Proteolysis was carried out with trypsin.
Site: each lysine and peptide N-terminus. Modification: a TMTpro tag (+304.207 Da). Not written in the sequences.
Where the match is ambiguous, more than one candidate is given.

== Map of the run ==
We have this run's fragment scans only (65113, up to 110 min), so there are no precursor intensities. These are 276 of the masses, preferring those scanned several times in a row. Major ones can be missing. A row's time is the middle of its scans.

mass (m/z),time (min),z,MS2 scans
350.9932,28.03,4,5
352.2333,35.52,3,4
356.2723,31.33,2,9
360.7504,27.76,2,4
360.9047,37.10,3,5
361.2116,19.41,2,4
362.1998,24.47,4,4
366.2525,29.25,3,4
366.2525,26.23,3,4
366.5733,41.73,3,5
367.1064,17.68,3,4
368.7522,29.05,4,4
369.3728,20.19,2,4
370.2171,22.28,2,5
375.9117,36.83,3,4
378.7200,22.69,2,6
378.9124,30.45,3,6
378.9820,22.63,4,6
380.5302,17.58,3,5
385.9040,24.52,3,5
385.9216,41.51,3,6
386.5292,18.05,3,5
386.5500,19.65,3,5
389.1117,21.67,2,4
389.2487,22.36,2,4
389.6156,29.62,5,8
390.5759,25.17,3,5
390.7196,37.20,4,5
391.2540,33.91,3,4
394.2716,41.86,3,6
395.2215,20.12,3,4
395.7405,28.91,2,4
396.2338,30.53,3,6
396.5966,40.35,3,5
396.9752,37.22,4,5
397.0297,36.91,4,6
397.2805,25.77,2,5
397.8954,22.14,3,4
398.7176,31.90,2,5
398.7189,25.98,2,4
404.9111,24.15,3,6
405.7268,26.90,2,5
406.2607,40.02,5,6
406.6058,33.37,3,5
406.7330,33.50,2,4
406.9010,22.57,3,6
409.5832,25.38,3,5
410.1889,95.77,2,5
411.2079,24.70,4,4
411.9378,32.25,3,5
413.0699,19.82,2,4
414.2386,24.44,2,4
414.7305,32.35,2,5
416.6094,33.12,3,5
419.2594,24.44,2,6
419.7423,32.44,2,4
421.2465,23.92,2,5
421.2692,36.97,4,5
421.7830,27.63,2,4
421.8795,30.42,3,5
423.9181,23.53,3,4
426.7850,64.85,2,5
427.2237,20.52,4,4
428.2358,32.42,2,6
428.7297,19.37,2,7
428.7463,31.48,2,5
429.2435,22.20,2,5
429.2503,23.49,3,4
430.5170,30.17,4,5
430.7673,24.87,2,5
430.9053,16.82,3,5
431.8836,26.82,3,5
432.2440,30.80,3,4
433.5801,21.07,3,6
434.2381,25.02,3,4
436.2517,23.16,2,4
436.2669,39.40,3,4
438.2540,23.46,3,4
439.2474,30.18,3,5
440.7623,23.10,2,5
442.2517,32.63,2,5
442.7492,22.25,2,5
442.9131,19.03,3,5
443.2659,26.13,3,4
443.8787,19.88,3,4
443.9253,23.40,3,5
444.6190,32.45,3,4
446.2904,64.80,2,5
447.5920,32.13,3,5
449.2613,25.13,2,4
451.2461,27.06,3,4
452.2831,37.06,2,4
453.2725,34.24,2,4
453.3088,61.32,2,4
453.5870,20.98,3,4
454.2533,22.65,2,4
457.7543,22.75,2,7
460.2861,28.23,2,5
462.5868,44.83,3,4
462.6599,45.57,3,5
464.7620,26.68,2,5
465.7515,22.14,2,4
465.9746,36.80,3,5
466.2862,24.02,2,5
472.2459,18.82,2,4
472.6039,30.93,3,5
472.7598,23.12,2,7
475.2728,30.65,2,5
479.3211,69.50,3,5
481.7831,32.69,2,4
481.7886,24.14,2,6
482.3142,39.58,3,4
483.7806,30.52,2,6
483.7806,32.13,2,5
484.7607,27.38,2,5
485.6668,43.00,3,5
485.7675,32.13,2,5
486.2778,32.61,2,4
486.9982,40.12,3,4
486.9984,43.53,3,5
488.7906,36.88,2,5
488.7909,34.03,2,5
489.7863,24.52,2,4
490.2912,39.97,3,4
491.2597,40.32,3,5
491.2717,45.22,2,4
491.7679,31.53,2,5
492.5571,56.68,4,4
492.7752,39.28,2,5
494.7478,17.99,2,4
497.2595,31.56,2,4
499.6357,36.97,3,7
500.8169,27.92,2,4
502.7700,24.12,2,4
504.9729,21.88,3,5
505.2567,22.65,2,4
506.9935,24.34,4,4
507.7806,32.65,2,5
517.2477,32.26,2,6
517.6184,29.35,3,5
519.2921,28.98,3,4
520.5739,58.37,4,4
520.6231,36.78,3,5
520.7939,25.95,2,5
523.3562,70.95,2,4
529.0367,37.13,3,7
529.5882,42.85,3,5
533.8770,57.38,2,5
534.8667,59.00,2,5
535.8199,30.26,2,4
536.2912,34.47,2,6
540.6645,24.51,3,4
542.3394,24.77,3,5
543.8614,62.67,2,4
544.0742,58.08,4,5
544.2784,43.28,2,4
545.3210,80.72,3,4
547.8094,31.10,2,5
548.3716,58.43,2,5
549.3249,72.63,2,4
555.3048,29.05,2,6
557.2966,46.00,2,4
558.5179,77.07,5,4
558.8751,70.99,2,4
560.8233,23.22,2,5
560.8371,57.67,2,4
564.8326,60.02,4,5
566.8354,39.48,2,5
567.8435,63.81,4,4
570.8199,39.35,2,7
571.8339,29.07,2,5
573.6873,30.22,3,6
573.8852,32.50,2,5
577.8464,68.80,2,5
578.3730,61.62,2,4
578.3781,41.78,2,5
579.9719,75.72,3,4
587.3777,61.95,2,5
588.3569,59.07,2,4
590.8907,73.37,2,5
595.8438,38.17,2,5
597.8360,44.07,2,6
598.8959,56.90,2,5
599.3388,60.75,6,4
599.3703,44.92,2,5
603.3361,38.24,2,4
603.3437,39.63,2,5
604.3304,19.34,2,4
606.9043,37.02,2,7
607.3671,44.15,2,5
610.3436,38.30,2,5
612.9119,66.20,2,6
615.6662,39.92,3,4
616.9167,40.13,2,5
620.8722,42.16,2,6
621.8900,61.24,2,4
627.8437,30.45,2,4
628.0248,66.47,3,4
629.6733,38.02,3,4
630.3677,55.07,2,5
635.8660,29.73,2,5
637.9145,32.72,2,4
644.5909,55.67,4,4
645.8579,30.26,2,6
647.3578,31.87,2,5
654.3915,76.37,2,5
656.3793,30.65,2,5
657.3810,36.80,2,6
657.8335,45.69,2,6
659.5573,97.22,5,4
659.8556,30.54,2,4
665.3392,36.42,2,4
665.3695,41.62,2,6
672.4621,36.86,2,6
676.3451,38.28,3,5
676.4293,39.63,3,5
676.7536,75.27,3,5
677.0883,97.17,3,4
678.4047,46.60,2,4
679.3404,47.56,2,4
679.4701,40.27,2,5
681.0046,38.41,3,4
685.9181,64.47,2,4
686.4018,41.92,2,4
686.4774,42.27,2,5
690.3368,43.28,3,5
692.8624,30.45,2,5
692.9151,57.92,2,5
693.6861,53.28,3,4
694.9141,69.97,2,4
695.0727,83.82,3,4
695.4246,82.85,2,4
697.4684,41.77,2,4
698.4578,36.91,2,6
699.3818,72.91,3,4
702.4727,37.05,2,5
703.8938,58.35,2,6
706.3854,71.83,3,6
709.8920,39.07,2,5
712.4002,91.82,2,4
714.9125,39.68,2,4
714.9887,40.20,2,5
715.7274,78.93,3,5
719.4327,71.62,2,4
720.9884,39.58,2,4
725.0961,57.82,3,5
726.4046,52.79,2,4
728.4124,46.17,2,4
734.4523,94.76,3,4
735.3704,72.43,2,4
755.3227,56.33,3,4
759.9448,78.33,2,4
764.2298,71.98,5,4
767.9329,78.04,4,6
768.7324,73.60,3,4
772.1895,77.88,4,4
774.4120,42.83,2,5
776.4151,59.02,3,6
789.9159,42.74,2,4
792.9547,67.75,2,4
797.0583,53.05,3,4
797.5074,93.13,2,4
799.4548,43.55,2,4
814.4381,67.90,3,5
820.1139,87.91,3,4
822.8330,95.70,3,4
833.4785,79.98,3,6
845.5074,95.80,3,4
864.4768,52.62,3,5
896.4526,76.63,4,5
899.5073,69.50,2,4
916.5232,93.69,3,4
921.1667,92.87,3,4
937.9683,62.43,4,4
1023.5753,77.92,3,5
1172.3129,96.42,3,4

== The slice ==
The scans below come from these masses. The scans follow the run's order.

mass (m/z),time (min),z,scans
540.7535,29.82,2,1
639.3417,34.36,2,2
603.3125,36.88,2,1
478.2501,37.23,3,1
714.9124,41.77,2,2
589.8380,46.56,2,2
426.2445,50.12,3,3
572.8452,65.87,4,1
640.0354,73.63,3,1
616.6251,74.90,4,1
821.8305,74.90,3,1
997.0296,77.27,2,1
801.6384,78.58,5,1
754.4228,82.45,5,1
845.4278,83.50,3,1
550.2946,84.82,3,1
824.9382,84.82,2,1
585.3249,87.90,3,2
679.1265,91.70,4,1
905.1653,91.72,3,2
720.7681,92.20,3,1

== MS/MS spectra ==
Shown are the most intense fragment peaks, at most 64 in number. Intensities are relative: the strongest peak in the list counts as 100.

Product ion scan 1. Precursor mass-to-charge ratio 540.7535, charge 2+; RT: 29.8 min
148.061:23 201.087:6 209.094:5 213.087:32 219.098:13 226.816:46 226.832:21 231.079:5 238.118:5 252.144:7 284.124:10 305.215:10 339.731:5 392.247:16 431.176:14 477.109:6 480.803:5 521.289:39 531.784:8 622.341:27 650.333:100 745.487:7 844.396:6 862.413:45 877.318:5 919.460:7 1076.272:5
Call: SEEPDAE (firm, 98%)
Peaks accounted for: 148.061 y1; 201.087 y2-H2O; 213.087 internal PD; 219.098 y2; 284.124 internal PDA; 305.215 tag ion; 392.247 b1; 431.176 y4; 521.289 b2; 622.341 a3; 650.333 b3; 844.396 b5-H2O; 862.413 b5

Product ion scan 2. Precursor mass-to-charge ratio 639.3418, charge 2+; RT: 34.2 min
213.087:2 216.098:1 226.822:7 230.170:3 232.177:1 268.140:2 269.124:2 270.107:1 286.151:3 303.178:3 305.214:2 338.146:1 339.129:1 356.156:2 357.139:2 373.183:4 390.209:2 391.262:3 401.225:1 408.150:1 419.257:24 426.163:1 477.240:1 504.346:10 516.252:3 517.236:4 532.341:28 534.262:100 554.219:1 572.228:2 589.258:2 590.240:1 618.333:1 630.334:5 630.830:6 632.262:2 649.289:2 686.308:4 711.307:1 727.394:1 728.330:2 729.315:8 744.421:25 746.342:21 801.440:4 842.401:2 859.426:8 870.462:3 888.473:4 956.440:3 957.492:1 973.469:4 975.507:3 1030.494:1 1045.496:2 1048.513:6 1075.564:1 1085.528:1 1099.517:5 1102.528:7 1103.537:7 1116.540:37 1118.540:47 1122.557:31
Call: NLPDGSSQR (firm, 99%)
Peaks accounted for: 213.087 internal PD; 216.098 internal SQ; 270.107 internal PDG; 286.151 y2-NH3; 303.178 y2; 305.214 tag ion; 357.139 internal PDGS; 373.183 y3-NH3; 390.209 y3; 391.262 a1; 419.257 b1; 477.240 y4; 504.346 a2; 516.252 y5-H2O; 517.236 y5-NH3; 532.341 b2; 534.262 y5; 572.228 internal PDGSSQ; 630.334 prec-H2O(2+); 630.830 prec-NH3(2+); 632.262 y6-NH3; 649.289 y6; 727.394 b4-NH3; 728.330 y7-H2O; 729.315 y7-NH3; 744.421 b4; 746.342 y7; 801.440 b5; 842.401 y8-NH3; 859.426 y8; 870.462 b6-H2O; 888.473 b6; 957.492 b7-H2O; 975.507 b7

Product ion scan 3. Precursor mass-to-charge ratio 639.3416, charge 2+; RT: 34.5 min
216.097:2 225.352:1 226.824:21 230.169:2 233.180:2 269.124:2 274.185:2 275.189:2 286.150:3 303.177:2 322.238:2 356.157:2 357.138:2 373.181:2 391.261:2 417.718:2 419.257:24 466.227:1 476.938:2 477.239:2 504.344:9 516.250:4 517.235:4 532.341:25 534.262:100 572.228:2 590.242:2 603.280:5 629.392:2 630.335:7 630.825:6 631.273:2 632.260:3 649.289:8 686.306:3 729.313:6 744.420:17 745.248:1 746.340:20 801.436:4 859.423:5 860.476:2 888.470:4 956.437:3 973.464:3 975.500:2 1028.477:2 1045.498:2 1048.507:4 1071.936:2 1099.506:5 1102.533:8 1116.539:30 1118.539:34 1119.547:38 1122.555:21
The same precursor as scan 2 and at about the same time. Recurring here: scan 2's b6, b7, y2, y4, y5, y6, y7 and y8.
Call: NLPDGSSQR (firm, 99%)
Peaks accounted for: 216.097 internal SQ; 286.150 y2-NH3; 303.177 y2; 357.138 internal PDGS; 373.181 y3-NH3; 391.261 a1; 419.257 b1; 477.239 y4; 504.344 a2; 516.250 y5-H2O; 517.235 y5-NH3; 532.341 b2; 534.262 y5; 572.228 internal PDGSSQ; 629.392 b3; 630.335 prec-H2O(2+); 630.825 prec-NH3(2+); 631.273 y6-H2O; 632.260 y6-NH3; 649.289 y6; 729.313 y7-NH3; 744.420 b4; 746.340 y7; 801.436 b5; 859.423 y8; 860.476 a6; 888.470 b6; 975.500 b7

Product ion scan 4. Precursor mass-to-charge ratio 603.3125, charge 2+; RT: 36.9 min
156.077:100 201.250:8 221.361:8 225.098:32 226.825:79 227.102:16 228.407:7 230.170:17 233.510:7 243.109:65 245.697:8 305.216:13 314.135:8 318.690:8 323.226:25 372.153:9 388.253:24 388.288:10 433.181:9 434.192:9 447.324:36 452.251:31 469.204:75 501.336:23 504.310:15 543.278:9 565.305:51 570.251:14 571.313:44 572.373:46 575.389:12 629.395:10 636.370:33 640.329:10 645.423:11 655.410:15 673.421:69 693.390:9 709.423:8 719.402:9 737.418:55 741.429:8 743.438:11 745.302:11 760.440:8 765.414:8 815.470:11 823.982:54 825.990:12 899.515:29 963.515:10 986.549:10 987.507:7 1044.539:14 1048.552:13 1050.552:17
Call: M(ox)IATPESH (firm, 99%)
Peaks accounted for: 156.077 y1; 225.098 y2-H2O; 243.109 y2; 305.216 tag ion; 314.135 internal PES; 372.153 y3; 452.251 b1; 469.204 y4; 501.336 b2-CH4SO; 570.251 y5; 571.313 prec-CH4SO(2+); 572.373 b3-CH4SO; 636.370 b3; 673.421 b4-CH4SO; 709.423 a4; 719.402 b4-H2O; 737.418 b4; 899.515 b6-CH4SO; 963.515 b6; 986.549 b7-CH4SO; 1050.552 b7

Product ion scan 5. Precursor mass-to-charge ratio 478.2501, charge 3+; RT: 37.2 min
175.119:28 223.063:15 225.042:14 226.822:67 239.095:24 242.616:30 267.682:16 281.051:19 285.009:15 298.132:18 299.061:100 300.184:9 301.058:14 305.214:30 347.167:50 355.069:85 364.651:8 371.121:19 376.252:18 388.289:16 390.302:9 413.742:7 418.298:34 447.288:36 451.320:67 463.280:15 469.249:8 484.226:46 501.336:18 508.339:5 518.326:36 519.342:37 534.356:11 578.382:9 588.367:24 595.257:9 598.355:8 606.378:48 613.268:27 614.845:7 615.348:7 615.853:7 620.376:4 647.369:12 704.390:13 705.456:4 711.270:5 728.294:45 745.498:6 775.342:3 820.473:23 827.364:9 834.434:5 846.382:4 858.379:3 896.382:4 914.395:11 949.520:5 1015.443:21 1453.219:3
Call: LTSVDEHGDR (firm, 99%)
Peaks accounted for: 175.119 y1; 242.616 y4(2+); 298.132 y5-H2O(2+); 305.214 tag ion; 347.167 y3; 364.651 y6(2+); 390.302 a1; 418.298 b1; 484.226 y4; 501.336 b2-H2O; 519.342 b2; 578.382 a3; 588.367 b3-H2O; 595.257 y5-H2O; 606.378 b3; 613.268 y5; 711.270 y6-NH3; 728.294 y6; 820.473 b5; 827.364 y7; 896.382 y8-H2O; 914.395 y8; 949.520 b6; 1015.443 y9

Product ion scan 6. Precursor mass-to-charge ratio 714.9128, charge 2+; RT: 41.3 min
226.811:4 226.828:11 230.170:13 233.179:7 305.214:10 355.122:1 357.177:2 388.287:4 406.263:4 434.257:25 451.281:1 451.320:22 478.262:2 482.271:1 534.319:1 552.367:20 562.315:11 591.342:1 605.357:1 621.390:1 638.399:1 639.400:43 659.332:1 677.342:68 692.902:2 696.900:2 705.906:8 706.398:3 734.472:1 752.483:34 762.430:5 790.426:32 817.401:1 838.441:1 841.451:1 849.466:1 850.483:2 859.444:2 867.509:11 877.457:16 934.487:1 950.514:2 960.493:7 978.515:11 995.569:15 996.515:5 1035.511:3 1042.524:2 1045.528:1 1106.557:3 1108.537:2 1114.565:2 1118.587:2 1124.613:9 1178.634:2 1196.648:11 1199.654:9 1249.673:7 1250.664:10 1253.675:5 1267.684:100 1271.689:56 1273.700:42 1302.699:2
Call: EQDISTK (firm, 99%)
Peaks accounted for: 305.214 tag ion; 357.177 internal QDI; 406.263 a1; 434.257 b1; 451.320 y1; 534.319 a2; 552.367 y2; 562.315 b2; 621.390 y3-H2O; 639.400 y3; 659.332 b3-H2O; 677.342 b3; 705.906 prec-H2O(2+); 706.398 prec-NH3(2+); 734.472 y4-H2O; 752.483 y4; 762.430 a4; 790.426 b4; 849.466 a5; 850.483 y5-NH3; 859.444 b5-H2O; 867.509 y5; 877.457 b5; 950.514 a6; 960.493 b6-H2O; 978.515 b6; 995.569 y6

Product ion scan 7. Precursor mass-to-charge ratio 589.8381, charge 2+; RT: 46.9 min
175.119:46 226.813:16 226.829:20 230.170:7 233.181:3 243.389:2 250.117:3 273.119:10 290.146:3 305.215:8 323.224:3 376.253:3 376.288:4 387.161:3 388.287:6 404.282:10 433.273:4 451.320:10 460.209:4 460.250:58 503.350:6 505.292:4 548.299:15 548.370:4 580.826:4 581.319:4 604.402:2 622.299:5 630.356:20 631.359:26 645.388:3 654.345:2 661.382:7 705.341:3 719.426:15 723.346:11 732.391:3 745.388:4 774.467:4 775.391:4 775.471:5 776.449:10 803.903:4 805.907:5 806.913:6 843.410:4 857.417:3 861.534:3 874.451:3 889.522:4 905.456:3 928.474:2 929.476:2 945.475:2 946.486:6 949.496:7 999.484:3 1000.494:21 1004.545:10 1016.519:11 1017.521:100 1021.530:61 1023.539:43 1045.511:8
Call: VVTDGIDR (firm, 99%)
Peaks accounted for: 175.119 y1; 273.119 y2-NH3; 290.146 y2; 305.215 tag ion; 376.288 a1; 404.282 b1; 460.250 y4; 503.350 b2; 580.826 prec-H2O(2+); 581.319 prec-NH3(2+); 604.402 b3; 719.426 b4; 775.391 y7; 776.449 b5; 861.534 a6; 889.522 b6; 1004.545 b7

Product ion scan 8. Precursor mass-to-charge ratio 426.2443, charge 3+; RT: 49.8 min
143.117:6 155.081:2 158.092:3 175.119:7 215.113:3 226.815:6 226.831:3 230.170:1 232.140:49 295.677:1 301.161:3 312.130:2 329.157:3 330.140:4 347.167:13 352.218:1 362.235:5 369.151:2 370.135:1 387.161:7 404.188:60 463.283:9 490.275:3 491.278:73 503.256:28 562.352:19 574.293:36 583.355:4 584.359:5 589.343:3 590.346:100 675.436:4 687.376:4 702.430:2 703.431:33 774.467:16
Call: GEVLAVGN(deam)GR (firm, 99%)
Peaks accounted for: 158.092 y1-NH3; 175.119 y1; 215.113 y2-NH3; 232.140 y2; 329.157 y3-H2O; 330.140 y3-NH3; 347.167 y3; 362.235 b1; 387.161 y4-NH3; 404.188 y4; 463.283 a2; 491.278 b2; 503.256 y5; 562.352 a3; 574.293 y6; 590.346 b3; 675.436 a4; 687.376 y7; 703.431 b4; 774.467 b5

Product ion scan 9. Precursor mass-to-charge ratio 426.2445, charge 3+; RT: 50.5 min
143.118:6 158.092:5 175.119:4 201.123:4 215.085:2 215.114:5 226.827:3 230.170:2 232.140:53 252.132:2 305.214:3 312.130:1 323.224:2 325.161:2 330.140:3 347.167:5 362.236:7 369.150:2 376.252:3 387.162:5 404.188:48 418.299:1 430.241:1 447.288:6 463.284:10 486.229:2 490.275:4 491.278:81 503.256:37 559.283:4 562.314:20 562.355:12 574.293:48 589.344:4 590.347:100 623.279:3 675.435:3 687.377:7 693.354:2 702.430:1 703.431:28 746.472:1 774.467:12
The same precursor as scan 8. Shared peaks include that scan's b5, y1, y2, y3, y4, y5, y6 and y7.
Call: GEVLAVGN(deam)GR (firm, 99%)
Peaks accounted for: 158.092 y1-NH3; 175.119 y1; 215.114 y2-NH3; 232.140 y2; 252.132 y5(2+); 305.214 tag ion; 330.140 y3-NH3; 347.167 y3; 362.236 b1; 387.162 y4-NH3; 404.188 y4; 463.284 a2; 486.229 y5-NH3; 491.278 b2; 503.256 y5; 562.355 a3; 574.293 y6; 590.347 b3; 675.435 a4; 687.377 y7; 703.431 b4; 746.472 a5; 774.467 b5

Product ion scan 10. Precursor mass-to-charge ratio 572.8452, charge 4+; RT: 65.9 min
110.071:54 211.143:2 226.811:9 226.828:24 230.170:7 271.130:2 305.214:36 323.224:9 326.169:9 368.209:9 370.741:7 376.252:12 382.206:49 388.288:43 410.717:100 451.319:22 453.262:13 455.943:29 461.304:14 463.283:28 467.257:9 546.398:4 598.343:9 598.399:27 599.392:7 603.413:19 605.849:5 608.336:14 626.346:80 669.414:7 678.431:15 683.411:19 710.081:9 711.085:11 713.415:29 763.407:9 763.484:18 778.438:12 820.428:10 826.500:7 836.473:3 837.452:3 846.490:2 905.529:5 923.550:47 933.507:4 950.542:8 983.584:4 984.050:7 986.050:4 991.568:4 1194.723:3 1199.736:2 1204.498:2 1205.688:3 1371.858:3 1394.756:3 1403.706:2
Call: ASYHGLKPLDFK (firm, 99%)
Peaks accounted for: 110.071 immonium H; 211.143 internal PL; 305.214 tag ion; 326.169 internal PLD; 376.252 b1; 382.206 b4(2+); 410.717 b5(2+); 451.319 y1; 455.943 b7(3+); 463.283 b2; 467.257 b6(2+); 603.413 internal GLK; 608.336 b3-H2O; 626.346 b3; 678.431 y6(2+); 683.411 b7(2+); 713.415 y3; 763.407 b4; 763.484 y8(2+); 820.428 b5; 826.500 y4; 923.550 y5; 933.507 b6

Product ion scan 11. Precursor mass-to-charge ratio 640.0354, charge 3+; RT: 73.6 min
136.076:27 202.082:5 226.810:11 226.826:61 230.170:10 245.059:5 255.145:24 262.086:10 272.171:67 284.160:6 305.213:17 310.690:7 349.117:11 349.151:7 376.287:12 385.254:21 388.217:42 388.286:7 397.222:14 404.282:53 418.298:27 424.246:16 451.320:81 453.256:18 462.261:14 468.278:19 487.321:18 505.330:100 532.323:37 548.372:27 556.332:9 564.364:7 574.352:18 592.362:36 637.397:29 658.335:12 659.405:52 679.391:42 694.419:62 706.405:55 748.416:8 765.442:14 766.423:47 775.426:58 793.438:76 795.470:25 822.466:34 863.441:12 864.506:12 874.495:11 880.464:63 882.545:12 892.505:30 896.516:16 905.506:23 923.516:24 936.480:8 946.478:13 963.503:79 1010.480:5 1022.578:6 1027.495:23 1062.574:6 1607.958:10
Call: LSPGYTVTTGWK (firm, 99%)
Peaks accounted for: 136.076 immonium Y; 305.213 tag ion; 310.690 y2-NH3(2+); 418.298 b1; 451.320 y1; 487.321 b2-H2O; 505.330 b2; 637.397 y2; 659.405 b4; 694.419 y3; 795.470 y4; 822.466 b5; 896.516 y5; 905.506 b6-H2O; 923.516 b6; 1022.578 b7

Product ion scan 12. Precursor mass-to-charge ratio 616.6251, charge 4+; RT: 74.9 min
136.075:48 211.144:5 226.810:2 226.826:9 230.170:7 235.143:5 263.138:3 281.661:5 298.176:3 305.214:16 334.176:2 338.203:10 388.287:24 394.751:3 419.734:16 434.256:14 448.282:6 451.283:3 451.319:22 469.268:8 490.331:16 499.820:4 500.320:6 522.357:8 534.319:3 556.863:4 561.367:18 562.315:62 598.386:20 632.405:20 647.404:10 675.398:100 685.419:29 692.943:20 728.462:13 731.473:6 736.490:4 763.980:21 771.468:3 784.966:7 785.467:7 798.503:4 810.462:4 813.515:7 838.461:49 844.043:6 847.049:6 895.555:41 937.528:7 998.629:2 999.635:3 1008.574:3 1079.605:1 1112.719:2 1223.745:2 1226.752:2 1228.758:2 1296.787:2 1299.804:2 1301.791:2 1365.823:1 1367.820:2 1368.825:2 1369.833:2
Call: EQIYVAAGKPLSFK (firm, 99%)
Peaks accounted for: 136.075 immonium Y; 211.144 internal PL; 235.143 internal YV-CO; 263.138 internal YV; 298.176 internal PLS; 305.214 tag ion; 334.176 internal YVA; 434.256 b1; 448.282 y5(2+); 451.319 y1; 490.331 internal GK; 534.319 a2; 561.367 internal AGK; 562.315 b2; 598.386 y2; 632.405 internal AAGK; 647.404 a3; 675.398 b3; 685.419 y3; 692.943 y7(2+); 728.462 y8(2+); 763.980 y9(2+); 784.966 b9(2+); 785.467 b9(2+) M+1; 798.503 y4; 810.462 a4; 813.515 y10(2+); 838.461 b4; 895.555 y5; 937.528 b5; 1008.574 b6; 1079.605 b7

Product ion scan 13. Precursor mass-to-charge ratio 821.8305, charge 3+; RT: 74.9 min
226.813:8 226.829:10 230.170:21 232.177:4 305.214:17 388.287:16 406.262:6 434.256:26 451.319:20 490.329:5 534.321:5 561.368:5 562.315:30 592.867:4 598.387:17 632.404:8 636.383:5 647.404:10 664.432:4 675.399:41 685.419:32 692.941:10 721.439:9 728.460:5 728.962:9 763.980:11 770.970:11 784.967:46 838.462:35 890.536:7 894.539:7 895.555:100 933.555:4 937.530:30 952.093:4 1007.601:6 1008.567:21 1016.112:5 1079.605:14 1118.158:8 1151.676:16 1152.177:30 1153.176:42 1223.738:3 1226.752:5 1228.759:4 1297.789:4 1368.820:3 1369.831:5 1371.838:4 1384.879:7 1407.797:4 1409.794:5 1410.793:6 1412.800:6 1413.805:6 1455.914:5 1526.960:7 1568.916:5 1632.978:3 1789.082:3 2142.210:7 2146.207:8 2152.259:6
Same neutral mass as scan 12, at another charge and at about the same time. Shared peaks include that scan's b9(2+), y1, y2, y3, y5, y7(2+), y8(2+) and y9(2+).
Call: EQIYVAAGKPLSFK (firm, 99%)
Peaks accounted for: 305.214 tag ion; 406.262 a1; 434.256 b1; 451.319 y1; 490.329 internal GK; 534.321 a2; 561.368 internal AGK; 562.315 b2; 598.387 y2; 632.404 internal AAGK; 647.404 a3; 664.432 y6(2+); 675.399 b3; 685.419 y3; 692.941 y7(2+); 728.460 y8(2+); 763.980 y9(2+); 784.967 b9(2+); 838.462 b4; 895.555 y5; 933.555 b12(2+); 937.530 b5; 1008.567 b6; 1079.605 b7; 1384.879 y7; 1455.914 y8; 1526.960 y9; 1568.916 b9; 1789.082 y11

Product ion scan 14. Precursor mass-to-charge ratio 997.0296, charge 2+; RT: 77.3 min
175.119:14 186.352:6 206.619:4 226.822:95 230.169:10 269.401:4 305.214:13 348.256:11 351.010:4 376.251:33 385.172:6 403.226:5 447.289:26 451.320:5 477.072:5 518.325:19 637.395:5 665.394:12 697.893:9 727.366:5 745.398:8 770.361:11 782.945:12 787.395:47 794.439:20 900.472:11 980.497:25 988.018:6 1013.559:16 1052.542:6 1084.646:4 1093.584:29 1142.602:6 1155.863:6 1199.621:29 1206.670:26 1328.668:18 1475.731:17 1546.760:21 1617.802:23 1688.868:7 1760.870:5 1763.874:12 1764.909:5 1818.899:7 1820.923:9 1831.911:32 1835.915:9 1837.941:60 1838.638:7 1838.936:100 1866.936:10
Call: AAAFEGELIPASQ(deam)IDR (good, 95%)
Peaks accounted for: 175.119 y1; 305.214 tag ion; 348.256 a1; 376.251 b1; 385.172 internal PASQ(deam); 403.226 y3; 447.289 b2; 518.325 b3; 637.395 a4; 665.394 b4; 770.361 y7-NH3; 787.395 y7; 794.439 b5; 900.472 y8; 980.497 b7; 988.018 prec-H2O(2+); 1013.559 y9; 1093.584 b8; 1142.602 y10; 1199.621 y11; 1206.670 b9; 1328.668 y12; 1475.731 y13; 1546.760 y14; 1617.802 y15

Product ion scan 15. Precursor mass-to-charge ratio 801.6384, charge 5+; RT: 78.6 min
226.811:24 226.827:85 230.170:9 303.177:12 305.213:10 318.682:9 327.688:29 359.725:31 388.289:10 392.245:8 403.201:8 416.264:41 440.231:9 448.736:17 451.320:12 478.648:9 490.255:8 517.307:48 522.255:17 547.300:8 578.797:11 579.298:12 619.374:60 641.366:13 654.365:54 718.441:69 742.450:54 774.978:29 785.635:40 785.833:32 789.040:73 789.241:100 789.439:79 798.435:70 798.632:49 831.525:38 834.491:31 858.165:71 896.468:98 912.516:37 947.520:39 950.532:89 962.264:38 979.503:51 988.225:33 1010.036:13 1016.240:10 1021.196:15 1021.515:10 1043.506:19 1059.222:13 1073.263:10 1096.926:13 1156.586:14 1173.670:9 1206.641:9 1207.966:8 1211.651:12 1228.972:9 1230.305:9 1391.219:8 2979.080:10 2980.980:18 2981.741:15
Call: SLNVLLGKDEKDFEAYSLM(ox)GNAYTLQR (good, 90%)
Peaks accounted for: 303.177 y2; 305.213 tag ion; 392.245 b1; 416.264 y3; 517.307 y4; 619.374 b3; 718.441 b4; 742.450 b12(3+); 774.978 b9(2+); 831.525 b5; 834.491 b14(3+); 858.165 b15(3+); 912.516 b16(3+)

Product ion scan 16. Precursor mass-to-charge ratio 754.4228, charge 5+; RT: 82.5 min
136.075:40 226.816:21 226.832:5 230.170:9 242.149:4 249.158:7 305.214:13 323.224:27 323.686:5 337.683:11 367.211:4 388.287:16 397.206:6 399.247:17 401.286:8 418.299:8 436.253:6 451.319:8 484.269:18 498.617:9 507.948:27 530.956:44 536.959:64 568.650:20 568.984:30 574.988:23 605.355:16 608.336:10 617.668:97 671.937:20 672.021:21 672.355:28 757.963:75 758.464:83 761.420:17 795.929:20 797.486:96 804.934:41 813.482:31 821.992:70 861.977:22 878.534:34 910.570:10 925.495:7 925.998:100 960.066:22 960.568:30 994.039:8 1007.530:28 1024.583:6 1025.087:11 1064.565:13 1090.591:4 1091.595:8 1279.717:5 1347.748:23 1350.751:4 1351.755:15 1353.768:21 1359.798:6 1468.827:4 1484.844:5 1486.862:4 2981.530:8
Call: unassigned

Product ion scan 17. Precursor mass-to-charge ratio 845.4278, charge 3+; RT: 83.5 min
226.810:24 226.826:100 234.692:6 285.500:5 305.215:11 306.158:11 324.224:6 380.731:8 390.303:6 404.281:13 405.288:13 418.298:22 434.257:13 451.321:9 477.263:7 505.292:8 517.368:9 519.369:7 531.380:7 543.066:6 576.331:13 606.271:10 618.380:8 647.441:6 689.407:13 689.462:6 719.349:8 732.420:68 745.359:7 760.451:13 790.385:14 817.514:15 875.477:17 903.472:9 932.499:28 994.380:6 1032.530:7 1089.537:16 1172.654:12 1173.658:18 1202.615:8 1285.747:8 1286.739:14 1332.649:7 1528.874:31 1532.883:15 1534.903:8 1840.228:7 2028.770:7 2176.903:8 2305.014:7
Call: GDVLADGPSTDLGELALGQN(deam)MR (tentative, 50%) / GDVLADGPSTDLGELALGQ(deam)NMR (tentative, 45%)
Peaks accounted for (top candidate): 305.215 tag ion; 306.158 y2; 477.263 b2; 576.331 b3; 606.271 y5; 689.407 b4; 719.349 y6; 760.451 b5; 790.385 y7; 875.477 b6; 903.472 y8; 932.499 b7; 1089.537 y10; 1202.615 y11; 1332.649 b11

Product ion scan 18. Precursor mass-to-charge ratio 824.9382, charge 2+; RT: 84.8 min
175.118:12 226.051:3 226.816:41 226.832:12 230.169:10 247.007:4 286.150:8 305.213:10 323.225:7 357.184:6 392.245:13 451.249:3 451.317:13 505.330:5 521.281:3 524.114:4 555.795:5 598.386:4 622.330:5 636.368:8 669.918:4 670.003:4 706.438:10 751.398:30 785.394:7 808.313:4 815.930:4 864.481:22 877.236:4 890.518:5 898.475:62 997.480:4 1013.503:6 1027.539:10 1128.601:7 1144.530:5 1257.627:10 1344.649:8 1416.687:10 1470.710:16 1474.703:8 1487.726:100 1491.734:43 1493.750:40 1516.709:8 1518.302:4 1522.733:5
Call: SLMDLYTFAQR (firm, 99%)
Peaks accounted for: 175.118 y1; 286.150 y2-NH3; 305.213 tag ion; 357.184 y3-NH3; 392.245 b1; 505.330 b2; 521.281 y4; 622.330 y5; 636.368 b3; 751.398 b4; 785.394 y6; 815.930 prec-H2O(2+); 864.481 b5; 898.475 y7; 1013.503 y8; 1027.539 b6; 1128.601 b7; 1144.530 y9; 1257.627 y10

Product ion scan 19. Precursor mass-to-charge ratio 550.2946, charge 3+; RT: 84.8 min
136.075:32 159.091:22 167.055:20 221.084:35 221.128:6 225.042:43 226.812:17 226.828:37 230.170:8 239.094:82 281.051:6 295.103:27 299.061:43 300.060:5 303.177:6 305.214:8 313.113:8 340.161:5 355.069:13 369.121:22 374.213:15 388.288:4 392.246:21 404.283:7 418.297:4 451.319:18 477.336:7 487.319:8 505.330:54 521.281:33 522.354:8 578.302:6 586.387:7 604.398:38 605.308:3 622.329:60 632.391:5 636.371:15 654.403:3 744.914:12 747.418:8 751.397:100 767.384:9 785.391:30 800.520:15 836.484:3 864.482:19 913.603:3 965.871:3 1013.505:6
Same neutral mass as scan 18, at another charge and at about the same time. Shared peaks include scan 18's b2, b3, b4, b5, y4, y5, y6 and y8.
Call: SLMDLYTFAQR (firm, 99%)
Peaks accounted for: 136.075 immonium Y; 303.177 y2; 305.214 tag ion; 374.213 y3; 392.246 b1; 477.336 a2; 487.319 b2-H2O; 505.330 b2; 521.281 y4; 605.308 y5-NH3; 622.329 y5; 636.371 b3; 751.397 b4; 767.384 y6-H2O; 785.391 y6; 836.484 a5; 864.482 b5; 1013.505 y8

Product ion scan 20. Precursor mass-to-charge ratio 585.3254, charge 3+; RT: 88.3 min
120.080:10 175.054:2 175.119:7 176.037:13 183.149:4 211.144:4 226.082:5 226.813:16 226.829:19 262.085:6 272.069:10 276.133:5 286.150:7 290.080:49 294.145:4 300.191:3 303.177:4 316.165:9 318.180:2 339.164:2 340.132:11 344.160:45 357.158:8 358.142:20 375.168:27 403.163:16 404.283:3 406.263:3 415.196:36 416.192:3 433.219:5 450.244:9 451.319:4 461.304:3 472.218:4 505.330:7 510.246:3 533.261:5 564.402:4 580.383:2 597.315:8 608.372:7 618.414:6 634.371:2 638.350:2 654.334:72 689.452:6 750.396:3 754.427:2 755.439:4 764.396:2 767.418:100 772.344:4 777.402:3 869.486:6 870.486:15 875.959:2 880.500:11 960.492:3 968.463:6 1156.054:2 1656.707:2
Call: TVIAPPVFDFGMR (good, 90%)
Peaks accounted for: 120.080 immonium F; 175.119 y1; 406.263 b1; 505.330 b2; 510.246 y4; 533.261 y9(2+); 618.414 b3; 689.452 b4; 772.344 y6; 968.463 y8

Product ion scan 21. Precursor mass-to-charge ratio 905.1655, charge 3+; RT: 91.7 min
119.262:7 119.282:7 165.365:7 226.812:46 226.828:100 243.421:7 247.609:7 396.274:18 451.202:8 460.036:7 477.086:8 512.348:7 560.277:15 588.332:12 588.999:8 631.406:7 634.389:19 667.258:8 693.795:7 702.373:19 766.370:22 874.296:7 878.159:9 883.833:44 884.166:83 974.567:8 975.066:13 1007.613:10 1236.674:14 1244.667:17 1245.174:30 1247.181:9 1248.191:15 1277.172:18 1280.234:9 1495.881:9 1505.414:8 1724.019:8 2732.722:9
Call: M(ox)AENPQQVLDFLTDLAKR (good, 90%)
Peaks accounted for: 396.274 y4(2+); 588.332 b3-CH4SO; 634.389 y8(2+); 702.373 b4-CH4SO; 766.370 b4; 883.833 prec-CH4SO(3+); 884.166 prec-CH4SO(3+) M+1; 974.567 y14(2+); 975.066 y14(2+) M+1; 1007.613 y6; 1495.881 y10

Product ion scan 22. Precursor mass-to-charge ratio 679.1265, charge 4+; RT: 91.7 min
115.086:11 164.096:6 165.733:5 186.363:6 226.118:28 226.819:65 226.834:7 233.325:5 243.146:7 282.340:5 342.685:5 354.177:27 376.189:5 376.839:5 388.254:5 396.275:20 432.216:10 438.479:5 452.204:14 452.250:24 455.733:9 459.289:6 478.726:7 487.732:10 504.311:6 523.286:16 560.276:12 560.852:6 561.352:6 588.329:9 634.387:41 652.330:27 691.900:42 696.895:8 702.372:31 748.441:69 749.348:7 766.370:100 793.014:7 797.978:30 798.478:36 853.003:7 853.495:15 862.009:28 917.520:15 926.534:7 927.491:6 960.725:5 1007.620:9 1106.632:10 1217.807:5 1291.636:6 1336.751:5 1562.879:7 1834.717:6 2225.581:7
The same neutral mass as scan 21, at another charge and at about the same time. Recurring here: that scan's b4, y4(2+), y6 and y8(2+).
Call: M(ox)AENPQQVLDFLTDLAKR (firm, 99%)
Peaks accounted for: 226.118 internal PQ; 354.177 internal PQQ; 376.189 internal LDF; 396.275 y4(2+); 452.250 b1; 459.289 b2-CH4SO; 504.311 y6(2+); 523.286 b2; 560.852 y7(2+); 561.352 y7(2+) M+1; 588.329 b3-CH4SO; 634.387 y8(2+); 652.330 b3; 691.900 y9(2+); 702.372 b4-CH4SO; 748.441 y10(2+); 749.348 b4-NH3; 766.370 b4; 797.978 y11(2+); 798.478 y11(2+) M+1; 853.003 y12-H2O(2+); 853.495 y12-NH3(2+); 862.009 y12(2+); 917.520 y13-NH3(2+); 1007.620 y6

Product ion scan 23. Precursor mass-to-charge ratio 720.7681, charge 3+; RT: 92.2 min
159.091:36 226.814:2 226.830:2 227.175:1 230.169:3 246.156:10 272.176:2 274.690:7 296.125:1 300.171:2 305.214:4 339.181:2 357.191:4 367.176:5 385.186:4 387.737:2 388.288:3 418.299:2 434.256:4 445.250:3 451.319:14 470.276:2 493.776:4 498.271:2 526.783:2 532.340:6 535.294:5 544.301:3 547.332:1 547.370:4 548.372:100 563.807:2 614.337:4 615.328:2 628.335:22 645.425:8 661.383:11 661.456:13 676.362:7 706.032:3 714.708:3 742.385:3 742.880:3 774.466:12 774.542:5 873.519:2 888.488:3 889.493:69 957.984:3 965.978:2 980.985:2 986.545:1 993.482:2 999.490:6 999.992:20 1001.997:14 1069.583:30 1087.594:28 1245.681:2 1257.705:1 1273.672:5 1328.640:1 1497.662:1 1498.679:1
Call: ELNLDPTWILLPK (firm, 99%)
Peaks accounted for: 159.091 immonium W; 227.175 internal IL; 272.176 internal WI-CO; 274.690 y2(2+); 300.171 internal WI; 305.214 tag ion; 367.176 internal PTW-H2O; 385.186 internal PTW; 434.256 b1; 451.319 y1; 498.271 internal PTWI; 548.372 y2; 661.383 b3; 661.456 y3; 774.466 b4; 774.542 y4; 889.493 b5; 986.545 b6; 1069.583 b7-H2O; 1087.594 b7; 1245.681 a8; 1273.672 b8

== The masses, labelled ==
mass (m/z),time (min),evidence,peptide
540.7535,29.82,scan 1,SEEPDAE
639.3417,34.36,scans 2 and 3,NLPDGSSQR
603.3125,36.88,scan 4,M(ox)IATPESH
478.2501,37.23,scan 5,LTSVDEHGDR
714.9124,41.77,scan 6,EQDISTK
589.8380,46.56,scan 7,VVTDGIDR
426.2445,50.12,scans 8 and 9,GEVLAVGN(deam)GR
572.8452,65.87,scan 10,ASYHGLKPLDFK
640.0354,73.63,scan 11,LSPGYTVTTGWK
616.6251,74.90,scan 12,EQIYVAAGKPLSFK
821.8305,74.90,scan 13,EQIYVAAGKPLSFK
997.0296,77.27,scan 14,AAAFEGELIPASQ(deam)IDR
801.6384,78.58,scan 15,SLNVLLGKDEKDFEAYSLM(ox)GNAYTLQR
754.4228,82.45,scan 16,unknown
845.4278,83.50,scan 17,GDVLADGPSTDLGELALGQN(deam)MR (site uncertain)
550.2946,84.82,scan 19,SLMDLYTFAQR
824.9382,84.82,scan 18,SLMDLYTFAQR
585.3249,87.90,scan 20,TVIAPPVFDFGMR
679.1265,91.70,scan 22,M(ox)AENPQQVLDFLTDLAKR
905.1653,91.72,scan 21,M(ox)AENPQQVLDFLTDLAKR
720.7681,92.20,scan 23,ELNLDPTWILLPK